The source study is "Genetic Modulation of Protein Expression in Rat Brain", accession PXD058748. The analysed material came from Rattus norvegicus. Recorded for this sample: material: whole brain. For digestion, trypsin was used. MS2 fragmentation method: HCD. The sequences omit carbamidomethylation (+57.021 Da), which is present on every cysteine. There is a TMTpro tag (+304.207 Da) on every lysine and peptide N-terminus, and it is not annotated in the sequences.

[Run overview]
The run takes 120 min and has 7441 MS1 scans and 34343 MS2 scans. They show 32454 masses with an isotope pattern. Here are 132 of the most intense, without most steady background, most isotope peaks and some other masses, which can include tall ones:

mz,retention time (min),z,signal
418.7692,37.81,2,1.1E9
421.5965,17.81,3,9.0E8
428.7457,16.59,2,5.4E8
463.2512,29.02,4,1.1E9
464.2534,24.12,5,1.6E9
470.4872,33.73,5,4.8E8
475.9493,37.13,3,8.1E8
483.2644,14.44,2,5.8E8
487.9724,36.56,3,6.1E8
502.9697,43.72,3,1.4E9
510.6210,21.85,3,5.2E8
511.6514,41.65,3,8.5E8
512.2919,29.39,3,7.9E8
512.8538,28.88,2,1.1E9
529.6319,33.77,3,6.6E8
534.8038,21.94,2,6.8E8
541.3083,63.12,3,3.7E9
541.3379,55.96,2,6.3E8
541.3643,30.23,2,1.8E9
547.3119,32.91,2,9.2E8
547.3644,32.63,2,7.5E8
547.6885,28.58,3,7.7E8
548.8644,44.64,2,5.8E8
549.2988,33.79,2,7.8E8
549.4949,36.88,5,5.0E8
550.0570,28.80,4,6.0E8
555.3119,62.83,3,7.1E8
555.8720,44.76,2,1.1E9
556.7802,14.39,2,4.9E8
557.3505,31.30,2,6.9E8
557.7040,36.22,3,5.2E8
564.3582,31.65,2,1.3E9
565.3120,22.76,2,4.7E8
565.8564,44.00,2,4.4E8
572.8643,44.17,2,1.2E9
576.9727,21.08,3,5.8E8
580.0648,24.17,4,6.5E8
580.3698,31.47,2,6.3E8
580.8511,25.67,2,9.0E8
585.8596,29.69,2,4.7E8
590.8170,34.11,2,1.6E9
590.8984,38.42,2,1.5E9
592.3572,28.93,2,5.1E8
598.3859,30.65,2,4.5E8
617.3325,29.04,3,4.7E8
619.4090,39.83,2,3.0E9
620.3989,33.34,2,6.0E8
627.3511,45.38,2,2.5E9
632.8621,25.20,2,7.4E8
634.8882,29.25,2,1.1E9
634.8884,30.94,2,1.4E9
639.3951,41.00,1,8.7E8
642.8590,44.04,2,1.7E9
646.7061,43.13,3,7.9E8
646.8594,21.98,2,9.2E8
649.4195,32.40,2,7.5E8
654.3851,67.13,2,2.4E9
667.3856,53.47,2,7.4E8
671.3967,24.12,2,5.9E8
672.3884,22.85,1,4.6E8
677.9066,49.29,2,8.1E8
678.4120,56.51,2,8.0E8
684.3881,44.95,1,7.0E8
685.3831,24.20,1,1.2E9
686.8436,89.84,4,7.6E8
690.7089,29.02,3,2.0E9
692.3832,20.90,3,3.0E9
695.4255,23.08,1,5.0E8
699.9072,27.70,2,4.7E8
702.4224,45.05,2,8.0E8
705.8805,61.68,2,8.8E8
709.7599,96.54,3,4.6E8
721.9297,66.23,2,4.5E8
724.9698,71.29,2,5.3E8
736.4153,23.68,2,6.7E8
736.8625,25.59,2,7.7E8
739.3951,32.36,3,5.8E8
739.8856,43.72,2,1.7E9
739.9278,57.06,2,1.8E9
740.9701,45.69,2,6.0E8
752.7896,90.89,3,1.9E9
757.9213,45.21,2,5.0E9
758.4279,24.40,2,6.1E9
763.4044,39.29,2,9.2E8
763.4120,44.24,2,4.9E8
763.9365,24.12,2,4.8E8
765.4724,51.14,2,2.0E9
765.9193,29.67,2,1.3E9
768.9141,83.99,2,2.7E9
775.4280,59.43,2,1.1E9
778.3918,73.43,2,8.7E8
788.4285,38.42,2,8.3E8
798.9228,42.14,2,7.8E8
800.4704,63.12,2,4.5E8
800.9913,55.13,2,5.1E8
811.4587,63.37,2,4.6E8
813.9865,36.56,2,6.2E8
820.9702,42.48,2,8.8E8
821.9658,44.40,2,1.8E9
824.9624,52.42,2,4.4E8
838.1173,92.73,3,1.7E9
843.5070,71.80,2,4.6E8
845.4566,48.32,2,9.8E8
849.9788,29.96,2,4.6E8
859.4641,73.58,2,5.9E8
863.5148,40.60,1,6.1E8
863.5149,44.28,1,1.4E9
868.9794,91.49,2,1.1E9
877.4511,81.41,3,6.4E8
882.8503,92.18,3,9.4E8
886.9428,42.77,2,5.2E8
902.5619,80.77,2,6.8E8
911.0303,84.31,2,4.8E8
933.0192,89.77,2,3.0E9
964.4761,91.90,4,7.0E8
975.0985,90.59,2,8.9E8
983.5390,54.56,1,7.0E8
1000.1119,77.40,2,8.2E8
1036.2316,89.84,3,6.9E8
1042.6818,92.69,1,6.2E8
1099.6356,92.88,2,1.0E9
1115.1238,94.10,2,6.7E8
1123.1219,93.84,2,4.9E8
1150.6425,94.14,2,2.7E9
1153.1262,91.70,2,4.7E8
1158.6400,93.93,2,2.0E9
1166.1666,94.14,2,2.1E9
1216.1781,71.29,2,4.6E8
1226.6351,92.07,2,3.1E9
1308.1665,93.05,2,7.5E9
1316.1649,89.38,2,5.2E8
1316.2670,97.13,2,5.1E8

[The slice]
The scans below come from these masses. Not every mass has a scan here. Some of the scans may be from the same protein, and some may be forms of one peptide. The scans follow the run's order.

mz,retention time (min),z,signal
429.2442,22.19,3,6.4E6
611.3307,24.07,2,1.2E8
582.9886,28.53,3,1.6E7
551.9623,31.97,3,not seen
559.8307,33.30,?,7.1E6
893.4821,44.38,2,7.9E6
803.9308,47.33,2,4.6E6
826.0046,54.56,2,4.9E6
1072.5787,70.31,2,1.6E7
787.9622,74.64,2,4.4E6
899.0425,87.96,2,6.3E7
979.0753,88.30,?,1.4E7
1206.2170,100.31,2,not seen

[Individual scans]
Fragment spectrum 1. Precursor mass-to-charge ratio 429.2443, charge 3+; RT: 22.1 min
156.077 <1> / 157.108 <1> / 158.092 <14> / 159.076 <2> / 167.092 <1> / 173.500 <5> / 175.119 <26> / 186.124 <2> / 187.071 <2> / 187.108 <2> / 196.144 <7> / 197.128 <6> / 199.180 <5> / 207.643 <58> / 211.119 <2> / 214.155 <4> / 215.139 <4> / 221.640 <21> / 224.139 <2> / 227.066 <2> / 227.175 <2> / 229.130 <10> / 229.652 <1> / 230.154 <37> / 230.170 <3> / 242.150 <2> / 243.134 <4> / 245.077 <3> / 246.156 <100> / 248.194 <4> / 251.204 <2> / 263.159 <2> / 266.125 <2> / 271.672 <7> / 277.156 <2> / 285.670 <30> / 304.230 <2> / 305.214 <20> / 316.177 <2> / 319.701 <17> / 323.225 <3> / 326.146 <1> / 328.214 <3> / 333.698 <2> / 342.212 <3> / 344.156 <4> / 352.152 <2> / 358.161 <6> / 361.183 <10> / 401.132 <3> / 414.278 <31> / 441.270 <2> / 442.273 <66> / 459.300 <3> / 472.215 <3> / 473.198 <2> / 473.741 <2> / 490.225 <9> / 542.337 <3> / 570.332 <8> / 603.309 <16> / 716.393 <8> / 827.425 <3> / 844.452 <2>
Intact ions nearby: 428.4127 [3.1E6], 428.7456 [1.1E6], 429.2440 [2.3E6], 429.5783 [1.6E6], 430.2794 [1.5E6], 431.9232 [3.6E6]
Possible sequences:
1) HQLLEDAR	very strong, 99%
From: Liprin-alpha-4 (Ppfia4, Q91Z80)
Peaks accounted for: y1 175.12, y2 246.16, y3 361.18, y4 490.23, y5 603.31, y6 716.39, y7 844.45, b1 442.27, b1++ 221.64, b2 570.33, b2++ 285.67, b3++ 342.21, y1-H2O 157.11, y1-NH3 158.09, y2-NH3 229.13, y3-NH3 344.16, y4-H2O 472.22, y4-NH3 473.20, y7-NH3 827.43, b2-NH3++ 277.16, b3-NH3++ 333.70, a1 414.28, a2 542.34, int. DA-CO 159.08, int. DA 187.07, int. LL-CO 199.18, int. QL-CO 214.16, int. LE-CO 215.14, int. ED-H2O 227.07, int. LL 227.18, int. QL 242.15, int. LE 243.13, int. ED 245.08, int. LED 358.16, cleaved tag 305.21

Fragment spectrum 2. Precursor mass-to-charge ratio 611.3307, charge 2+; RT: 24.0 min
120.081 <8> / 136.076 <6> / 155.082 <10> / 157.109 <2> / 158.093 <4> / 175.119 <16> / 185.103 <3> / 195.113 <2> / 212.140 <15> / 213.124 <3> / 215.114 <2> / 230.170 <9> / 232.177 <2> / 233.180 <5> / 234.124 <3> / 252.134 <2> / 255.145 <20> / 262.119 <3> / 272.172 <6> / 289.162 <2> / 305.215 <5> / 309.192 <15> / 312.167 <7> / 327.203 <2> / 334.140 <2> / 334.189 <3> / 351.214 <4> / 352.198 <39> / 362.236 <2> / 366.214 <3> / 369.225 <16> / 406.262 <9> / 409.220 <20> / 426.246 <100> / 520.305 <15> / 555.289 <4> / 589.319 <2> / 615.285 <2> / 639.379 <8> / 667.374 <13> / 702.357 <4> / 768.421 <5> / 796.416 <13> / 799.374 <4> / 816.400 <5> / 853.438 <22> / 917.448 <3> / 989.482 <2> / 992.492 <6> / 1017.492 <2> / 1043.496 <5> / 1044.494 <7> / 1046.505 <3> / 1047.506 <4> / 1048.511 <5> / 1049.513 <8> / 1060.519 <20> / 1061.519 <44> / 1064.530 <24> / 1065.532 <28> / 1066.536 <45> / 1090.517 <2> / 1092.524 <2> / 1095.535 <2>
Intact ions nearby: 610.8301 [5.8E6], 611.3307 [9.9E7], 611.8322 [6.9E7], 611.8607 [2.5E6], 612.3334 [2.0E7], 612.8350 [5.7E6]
Possible sequences:
1) TNFEGPPR	very strong, 99%
From: Fibronectin type III and SPRY domain-containing protein 1 (Fsd1, A0A9K3Y875)
Peaks accounted for: y1 175.12, y2 272.17, y3 369.23, y4 426.25, y5 555.29, y6 702.36, y7 816.40, b1 406.26, b2 520.31, b3 667.37, b4 796.42, b5 853.44, y1-H2O 157.11, y1-NH3 158.09, y2-NH3 255.15, y3-H2O 351.21, y3-NH3 352.20, y4-NH3 409.22, y7-NH3 799.37, a3 639.38, a4 768.42, int. GP 155.08, int. PP 195.11, int. NF-CO 234.12, int. GPP 252.13, int. NF 262.12, int. FEG 334.14, F immonium 120.08, cleaved tag 305.22

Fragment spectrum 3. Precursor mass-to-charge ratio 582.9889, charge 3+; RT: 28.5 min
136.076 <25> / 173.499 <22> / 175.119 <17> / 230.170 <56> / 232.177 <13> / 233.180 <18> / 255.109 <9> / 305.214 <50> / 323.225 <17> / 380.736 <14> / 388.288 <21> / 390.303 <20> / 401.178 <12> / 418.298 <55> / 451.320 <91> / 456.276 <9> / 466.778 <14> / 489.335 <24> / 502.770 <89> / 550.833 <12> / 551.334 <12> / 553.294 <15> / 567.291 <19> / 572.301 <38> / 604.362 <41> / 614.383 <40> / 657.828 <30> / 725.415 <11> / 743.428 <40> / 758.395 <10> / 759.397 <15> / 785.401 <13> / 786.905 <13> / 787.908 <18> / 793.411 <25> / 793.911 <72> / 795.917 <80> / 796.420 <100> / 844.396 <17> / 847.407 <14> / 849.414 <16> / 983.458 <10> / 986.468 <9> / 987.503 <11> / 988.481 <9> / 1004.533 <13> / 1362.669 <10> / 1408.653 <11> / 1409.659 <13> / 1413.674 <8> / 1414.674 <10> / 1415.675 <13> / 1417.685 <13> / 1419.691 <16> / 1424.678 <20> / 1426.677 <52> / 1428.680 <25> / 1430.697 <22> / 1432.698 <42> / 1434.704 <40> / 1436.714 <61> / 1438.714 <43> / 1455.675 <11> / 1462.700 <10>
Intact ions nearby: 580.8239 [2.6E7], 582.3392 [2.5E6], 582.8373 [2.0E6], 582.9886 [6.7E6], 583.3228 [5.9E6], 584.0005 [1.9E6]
Possible sequences:
1) IADREDEYK	very strong, 99%
From: Splicing factor 3B subunit 1 (Sf3b1, G3V7T6)
Peaks accounted for: y1 451.32, y2 614.38, y3 743.43, y5 987.50, y6++ 572.30, b1 418.30, b2 489.34, b3 604.36, b4++ 380.74, b6 1004.53, b6++ 502.77, b7++ 567.29, y3-H2O 725.42, a1 390.30, int. DRE 401.18, Y immonium 136.08, cleaved tag 305.21

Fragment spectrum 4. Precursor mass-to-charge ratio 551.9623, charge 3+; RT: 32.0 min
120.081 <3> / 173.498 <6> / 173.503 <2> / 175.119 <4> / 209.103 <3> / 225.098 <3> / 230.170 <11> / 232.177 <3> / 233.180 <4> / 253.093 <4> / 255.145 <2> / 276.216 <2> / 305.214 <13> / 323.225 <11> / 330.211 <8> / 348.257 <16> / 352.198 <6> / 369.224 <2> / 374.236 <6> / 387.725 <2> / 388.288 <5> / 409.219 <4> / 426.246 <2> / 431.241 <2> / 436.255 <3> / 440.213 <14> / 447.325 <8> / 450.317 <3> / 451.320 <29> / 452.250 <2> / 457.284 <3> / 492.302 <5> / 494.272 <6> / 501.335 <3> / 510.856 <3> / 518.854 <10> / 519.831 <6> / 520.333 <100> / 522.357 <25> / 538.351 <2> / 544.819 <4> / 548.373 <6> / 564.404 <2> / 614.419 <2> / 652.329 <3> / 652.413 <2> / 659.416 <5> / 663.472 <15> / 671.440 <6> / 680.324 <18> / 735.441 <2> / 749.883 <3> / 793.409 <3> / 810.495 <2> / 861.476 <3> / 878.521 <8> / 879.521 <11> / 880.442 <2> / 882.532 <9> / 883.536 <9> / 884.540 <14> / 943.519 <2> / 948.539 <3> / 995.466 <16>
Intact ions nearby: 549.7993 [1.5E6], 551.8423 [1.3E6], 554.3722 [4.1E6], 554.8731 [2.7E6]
Possible sequences:
1) MDEISDHAK	very strong, 99%
From: Eukaryotic translation initiation factor 5 (Eif5, Q07205)
Peaks accounted for: y1 451.32, y2 522.36, y3 659.42, y3++ 330.21, y4++ 387.73, y5 861.48, y5++ 431.24, b1 436.26, b3 680.32, b4 793.41, b5 880.44, b6 995.47, a3 652.33, cleaved tag 305.21

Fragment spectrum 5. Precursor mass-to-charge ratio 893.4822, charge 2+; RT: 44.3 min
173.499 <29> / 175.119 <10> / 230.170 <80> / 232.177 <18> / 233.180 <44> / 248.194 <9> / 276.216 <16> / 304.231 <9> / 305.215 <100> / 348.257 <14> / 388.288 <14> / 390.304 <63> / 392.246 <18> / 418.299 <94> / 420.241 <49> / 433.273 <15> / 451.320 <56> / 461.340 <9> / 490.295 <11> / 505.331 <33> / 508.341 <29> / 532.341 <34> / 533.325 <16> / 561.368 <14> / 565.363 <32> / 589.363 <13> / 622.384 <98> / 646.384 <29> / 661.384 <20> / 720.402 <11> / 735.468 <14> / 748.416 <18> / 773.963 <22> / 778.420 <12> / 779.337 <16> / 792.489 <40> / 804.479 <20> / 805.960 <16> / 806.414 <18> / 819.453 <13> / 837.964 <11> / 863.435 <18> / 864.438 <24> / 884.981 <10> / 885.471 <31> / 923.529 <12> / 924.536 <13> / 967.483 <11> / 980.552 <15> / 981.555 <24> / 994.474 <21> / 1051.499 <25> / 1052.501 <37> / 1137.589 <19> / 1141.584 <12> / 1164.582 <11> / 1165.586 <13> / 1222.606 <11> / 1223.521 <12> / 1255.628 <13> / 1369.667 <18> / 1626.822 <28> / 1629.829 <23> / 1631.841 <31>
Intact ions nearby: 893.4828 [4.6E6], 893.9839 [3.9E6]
Possible sequences:
1) LNNCGMGIGGGK	very strong, 99%
From: Ran GTPase-activating protein 1 (Rangap1, A0A0G2K5R3)
Peaks accounted for: y1 451.32, y2 508.34, y3 565.36, y4 622.38, y5 735.47, y6 792.49, y7 923.53, y8 980.55, b1 418.30, b2 532.34, b3 646.38, b4 806.41, b5 863.44, b6 994.47, b7 1051.50, b8 1164.58, a1 390.30, a4 778.42, cleaved tag 305.22, y7 isotope 924.54, b8 isotope 1165.59

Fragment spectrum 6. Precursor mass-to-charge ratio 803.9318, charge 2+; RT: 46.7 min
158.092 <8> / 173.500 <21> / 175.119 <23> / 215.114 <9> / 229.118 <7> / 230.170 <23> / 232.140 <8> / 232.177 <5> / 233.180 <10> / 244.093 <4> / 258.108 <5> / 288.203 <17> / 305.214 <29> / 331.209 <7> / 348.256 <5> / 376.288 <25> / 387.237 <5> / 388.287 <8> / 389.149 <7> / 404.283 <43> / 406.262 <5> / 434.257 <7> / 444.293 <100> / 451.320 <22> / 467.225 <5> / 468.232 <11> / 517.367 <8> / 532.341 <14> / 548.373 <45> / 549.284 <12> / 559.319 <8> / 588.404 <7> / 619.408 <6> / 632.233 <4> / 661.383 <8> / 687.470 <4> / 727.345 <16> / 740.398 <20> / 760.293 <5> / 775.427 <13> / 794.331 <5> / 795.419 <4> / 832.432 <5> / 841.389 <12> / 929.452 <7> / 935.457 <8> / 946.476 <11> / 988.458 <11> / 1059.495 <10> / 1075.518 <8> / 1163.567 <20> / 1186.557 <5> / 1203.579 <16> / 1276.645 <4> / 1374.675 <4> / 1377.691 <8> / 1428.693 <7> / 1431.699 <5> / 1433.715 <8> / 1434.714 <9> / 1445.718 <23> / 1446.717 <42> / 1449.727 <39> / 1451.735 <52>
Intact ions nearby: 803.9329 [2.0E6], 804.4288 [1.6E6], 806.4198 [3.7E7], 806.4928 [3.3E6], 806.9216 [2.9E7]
Possible sequences:
1) VQENCIDLVGR	very strong, 99%
From: Splicing factor 3B subunit 1 (Sf3b1, G3V7T6)
Peaks accounted for: y1 175.12, y2 232.14, y3 331.21, y4 444.29, y5 559.32, y7 832.43, y8 946.48, y9 1075.52, y10 1203.58, b1 404.28, b2 532.34, b3 661.38, b4 775.43, b5 935.46, b7 1163.57, b8 1276.65, y1-NH3 158.09, y2-NH3 215.11, y8-NH3 929.45, y10-NH3 1186.56, a1 376.29, precursor-NH3++ 795.42, int. CID 389.15, cleaved tag 305.21

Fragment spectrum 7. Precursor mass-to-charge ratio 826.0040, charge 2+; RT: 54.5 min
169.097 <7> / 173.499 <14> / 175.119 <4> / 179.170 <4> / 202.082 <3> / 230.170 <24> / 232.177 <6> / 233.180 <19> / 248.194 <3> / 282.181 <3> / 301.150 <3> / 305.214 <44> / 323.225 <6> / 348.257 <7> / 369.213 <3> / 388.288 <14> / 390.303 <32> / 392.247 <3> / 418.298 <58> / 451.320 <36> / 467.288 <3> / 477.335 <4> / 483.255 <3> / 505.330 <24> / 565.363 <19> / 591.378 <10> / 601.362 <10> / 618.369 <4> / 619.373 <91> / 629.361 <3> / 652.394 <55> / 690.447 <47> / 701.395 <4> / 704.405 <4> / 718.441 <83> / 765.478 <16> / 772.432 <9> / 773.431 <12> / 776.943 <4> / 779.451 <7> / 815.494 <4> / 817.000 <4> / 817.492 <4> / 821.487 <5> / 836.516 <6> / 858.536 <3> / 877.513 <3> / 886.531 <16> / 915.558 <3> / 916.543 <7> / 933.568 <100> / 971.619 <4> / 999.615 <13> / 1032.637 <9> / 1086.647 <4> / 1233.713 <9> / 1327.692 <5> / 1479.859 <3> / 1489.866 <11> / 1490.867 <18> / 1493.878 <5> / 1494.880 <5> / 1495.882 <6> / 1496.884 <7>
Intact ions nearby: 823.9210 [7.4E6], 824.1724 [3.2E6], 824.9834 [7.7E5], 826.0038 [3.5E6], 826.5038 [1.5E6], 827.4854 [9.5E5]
Possible sequences:
1) ISNVPAISNK	very strong, 99%
From: Prolargin (Prelp, Q9EQP5)
Peaks accounted for: y1 451.32, y2 565.36, y3 652.39, y4 765.48, y5 836.52, y6 933.57, y6++ 467.29, y7 1032.64, y9 1233.71, b1 418.30, b2 505.33, b3 619.37, b4 718.44, b5 815.49, b6 886.53, b7 999.62, b8 1086.65, y6-H2O 915.56, y6-NH3 916.54, b3-H2O 601.36, a1 390.30, a2 477.34, a3 591.38, a4 690.45, a6 858.54, a7 971.62, precursor-H2O++ 817.00, precursor-NH3++ 817.49, int. PA 169.10, int. SN 202.08, int. PAI 282.18, int. SNV 301.15, int. PAIS 369.21, int. PAISN 483.26, cleaved tag 305.21

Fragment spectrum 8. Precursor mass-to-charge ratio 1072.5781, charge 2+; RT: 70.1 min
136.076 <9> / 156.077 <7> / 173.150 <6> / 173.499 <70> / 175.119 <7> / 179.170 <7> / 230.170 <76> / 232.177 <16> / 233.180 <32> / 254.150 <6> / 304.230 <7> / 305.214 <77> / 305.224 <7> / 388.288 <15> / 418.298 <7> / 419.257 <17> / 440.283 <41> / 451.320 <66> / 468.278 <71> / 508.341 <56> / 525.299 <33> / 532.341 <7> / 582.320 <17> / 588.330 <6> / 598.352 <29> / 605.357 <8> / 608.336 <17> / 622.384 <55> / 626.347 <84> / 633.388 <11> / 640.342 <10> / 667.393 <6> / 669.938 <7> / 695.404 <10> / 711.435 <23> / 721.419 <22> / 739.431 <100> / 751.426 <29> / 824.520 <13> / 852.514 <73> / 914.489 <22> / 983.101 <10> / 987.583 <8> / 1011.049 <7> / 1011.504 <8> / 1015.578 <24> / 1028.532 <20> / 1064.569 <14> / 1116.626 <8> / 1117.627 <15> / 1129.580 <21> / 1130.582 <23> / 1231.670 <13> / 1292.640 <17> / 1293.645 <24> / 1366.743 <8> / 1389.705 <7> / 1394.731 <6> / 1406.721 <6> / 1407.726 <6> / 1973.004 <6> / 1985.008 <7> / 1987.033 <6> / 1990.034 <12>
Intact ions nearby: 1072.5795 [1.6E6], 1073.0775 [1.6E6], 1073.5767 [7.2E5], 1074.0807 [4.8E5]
Possible sequences:
1) YGTLIYTNYENGK	very strong, 99%
From: Glutathione S-transferase P (Gstp1, P04906)
Peaks accounted for: y1 451.32, y2 508.34, y3 622.38, y4 751.43, y5 914.49, y6 1028.53, y7 1129.58, y8 1292.64, b1 468.28, b2 525.30, b3 626.35, b4 739.43, b5 852.51, b6 1015.58, b7 1116.63, y3-NH3 605.36, y6-NH3 1011.50, b3-H2O 608.34, b4-H2O 721.42, a1 440.28, a3 598.35, a4 711.44, a5 824.52, a6 987.58, Y immonium 136.08, cleaved tag 305.21, y7 isotope 1130.58, y8 isotope 1293.65

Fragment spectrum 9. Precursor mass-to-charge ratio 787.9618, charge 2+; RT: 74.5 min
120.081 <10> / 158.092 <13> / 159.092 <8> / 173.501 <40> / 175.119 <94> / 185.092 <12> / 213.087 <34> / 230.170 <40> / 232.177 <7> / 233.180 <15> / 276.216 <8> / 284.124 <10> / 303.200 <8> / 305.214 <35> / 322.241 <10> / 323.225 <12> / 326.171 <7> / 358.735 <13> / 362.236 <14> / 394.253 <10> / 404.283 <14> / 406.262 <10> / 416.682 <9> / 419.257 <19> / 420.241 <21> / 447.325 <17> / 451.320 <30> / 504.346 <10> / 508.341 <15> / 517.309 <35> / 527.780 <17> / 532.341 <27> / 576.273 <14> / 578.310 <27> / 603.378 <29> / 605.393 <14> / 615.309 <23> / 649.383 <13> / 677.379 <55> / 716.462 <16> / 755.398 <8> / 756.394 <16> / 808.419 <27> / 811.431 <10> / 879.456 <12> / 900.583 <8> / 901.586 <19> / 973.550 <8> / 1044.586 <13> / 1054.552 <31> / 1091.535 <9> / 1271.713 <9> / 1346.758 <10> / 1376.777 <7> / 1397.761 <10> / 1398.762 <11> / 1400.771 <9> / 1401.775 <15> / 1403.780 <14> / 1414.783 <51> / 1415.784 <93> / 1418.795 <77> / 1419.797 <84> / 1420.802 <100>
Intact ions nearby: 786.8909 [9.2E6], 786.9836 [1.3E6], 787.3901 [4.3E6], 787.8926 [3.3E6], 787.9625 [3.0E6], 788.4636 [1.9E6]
Possible sequences:
1) GGLALALVGTQDR	very strong, 99%
From: Arf-GAP with GTPase, ANK repeat and PH domain-containing protein 2 (Agap2, Q8CGU4)
Peaks accounted for: y1 175.12, y5 576.27, b1 362.24, b2 419.26, b3 532.34, b4 603.38, b5 716.46, b7 900.58, y1-NH3 158.09, a3 504.35, cleaved tag 305.21

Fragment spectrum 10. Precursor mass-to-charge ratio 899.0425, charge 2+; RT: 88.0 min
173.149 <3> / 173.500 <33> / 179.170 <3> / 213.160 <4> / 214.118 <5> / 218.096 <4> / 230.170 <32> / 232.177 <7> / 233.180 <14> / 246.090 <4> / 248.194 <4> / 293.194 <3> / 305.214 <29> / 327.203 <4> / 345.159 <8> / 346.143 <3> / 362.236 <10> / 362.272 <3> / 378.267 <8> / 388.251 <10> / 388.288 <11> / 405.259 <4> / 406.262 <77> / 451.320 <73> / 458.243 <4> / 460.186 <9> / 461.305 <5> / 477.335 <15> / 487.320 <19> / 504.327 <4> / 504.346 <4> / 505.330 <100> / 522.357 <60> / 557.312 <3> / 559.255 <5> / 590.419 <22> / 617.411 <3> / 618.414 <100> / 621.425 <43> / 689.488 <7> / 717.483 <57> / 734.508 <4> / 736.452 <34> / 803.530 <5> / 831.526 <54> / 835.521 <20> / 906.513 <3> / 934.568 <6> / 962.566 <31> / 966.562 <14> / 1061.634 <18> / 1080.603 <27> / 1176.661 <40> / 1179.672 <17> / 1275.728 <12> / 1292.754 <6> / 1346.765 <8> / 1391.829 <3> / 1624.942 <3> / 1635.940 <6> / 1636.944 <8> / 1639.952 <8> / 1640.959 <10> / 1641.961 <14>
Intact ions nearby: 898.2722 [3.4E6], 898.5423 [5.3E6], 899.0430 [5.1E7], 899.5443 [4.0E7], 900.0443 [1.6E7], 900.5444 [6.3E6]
Possible sequences:
1) TVIVNMVDVAK	very strong, 99%
From: Eukaryotic translation initiation factor 5 (Eif5, Q07205)
Peaks accounted for: y1 451.32, y2 522.36, y3 621.43, y4 736.45, y5 835.52, y6 966.56, y7 1080.60, y8 1179.67, y9 1292.75, y10 1391.83, b1 406.26, b2 505.33, b3 618.41, b4 717.48, b5 831.53, b6 962.57, b7 1061.63, b8 1176.66, b9 1275.73, b10 1346.77, y2-H2O 504.35, b2-H2O 487.32, a1 378.27, a2 477.34, a3 590.42, a4 689.49, a5 803.53, a6 934.57, int. VI 213.16, int. VN 214.12, int. NM-CO 218.10, int. NM 246.09, int. IVN 327.20, int. VNM 345.16, int. MVD 346.14, int. IVNM 458.24, int. NMVD 460.19, cleaved tag 305.21

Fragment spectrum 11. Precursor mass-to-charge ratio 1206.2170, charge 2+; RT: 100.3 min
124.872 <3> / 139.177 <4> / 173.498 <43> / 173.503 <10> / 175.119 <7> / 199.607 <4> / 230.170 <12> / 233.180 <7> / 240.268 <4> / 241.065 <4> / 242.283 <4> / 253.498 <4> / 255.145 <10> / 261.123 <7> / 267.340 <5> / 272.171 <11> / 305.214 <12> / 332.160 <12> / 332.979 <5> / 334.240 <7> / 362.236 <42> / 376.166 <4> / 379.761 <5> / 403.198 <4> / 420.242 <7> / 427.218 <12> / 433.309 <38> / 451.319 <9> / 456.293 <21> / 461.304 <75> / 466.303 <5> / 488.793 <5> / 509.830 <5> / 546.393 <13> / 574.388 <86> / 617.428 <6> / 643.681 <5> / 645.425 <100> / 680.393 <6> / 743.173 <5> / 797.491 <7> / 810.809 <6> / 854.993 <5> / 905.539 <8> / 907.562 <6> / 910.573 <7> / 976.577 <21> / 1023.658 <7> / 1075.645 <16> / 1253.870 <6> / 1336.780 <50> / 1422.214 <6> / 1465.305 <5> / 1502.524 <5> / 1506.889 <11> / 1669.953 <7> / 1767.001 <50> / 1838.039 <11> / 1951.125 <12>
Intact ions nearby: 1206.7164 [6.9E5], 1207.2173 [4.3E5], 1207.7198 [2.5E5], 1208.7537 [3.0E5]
Possible sequences:
1) GVLAPYAVPSELLLVEAIPR	very strong, 99%
From: Acyl-CoA synthetase family member 3 (Acsf3, D3ZUX7)
Peaks accounted for: y1 175.12, y2 272.17, y4 456.29, y7 797.49, y8 910.57, y9 1023.66, y12 1336.78, y14 1506.89, y15 1669.95, y16 1767.00, y17 1838.04, y18 1951.13, b1 362.24, b2 461.30, b3 574.39, b4 645.43, b6 905.54, b7 976.58, b8 1075.65, y2-NH3 255.15, a1 334.24, a2 433.31, a3 546.39, a4 617.43, int. PY 261.12, int. APY 332.16, int. APYA 403.20, int. PSEL 427.22, cleaved tag 305.21

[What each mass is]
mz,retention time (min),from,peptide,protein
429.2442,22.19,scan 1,HQLLEDAR,Ppfia4
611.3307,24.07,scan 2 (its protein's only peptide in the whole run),TNFEGPPR,Fsd1 (rests on one peptide)
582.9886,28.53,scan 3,IADREDEYK,Sf3b1
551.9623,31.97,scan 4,MDEISDHAK,Eif5
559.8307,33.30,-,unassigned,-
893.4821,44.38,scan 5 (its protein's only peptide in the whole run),LNNCGMGIGGGK,Rangap1 (rests on one peptide)
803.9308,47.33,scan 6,VQENCIDLVGR,Sf3b1
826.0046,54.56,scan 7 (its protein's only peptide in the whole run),ISNVPAISNK,Prelp (rests on one peptide)
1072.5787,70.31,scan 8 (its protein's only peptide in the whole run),YGTLIYTNYENGK,Gstp1 (rests on one peptide)
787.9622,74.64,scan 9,GGLALALVGTQDR,Agap2
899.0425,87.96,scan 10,TVIVNMVDVAK,Eif5
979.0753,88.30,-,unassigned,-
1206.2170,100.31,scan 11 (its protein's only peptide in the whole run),GVLAPYAVPSELLLVEAIPR,Acsf3 (rests on one peptide)

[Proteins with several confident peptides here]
- Scans 3 and 6: 2 peptides of Splicing factor 3B subunit 1 (Sf3b1, G3V7T6). These scans cover residues 112-120 and 1031-1041 of its 1304 residues.
- Scans 4 and 10: 2 peptides of Eukaryotic translation initiation factor 5 (Eif5, Q07205). These scans cover residues 34-44 and 214-222 of its 429 residues.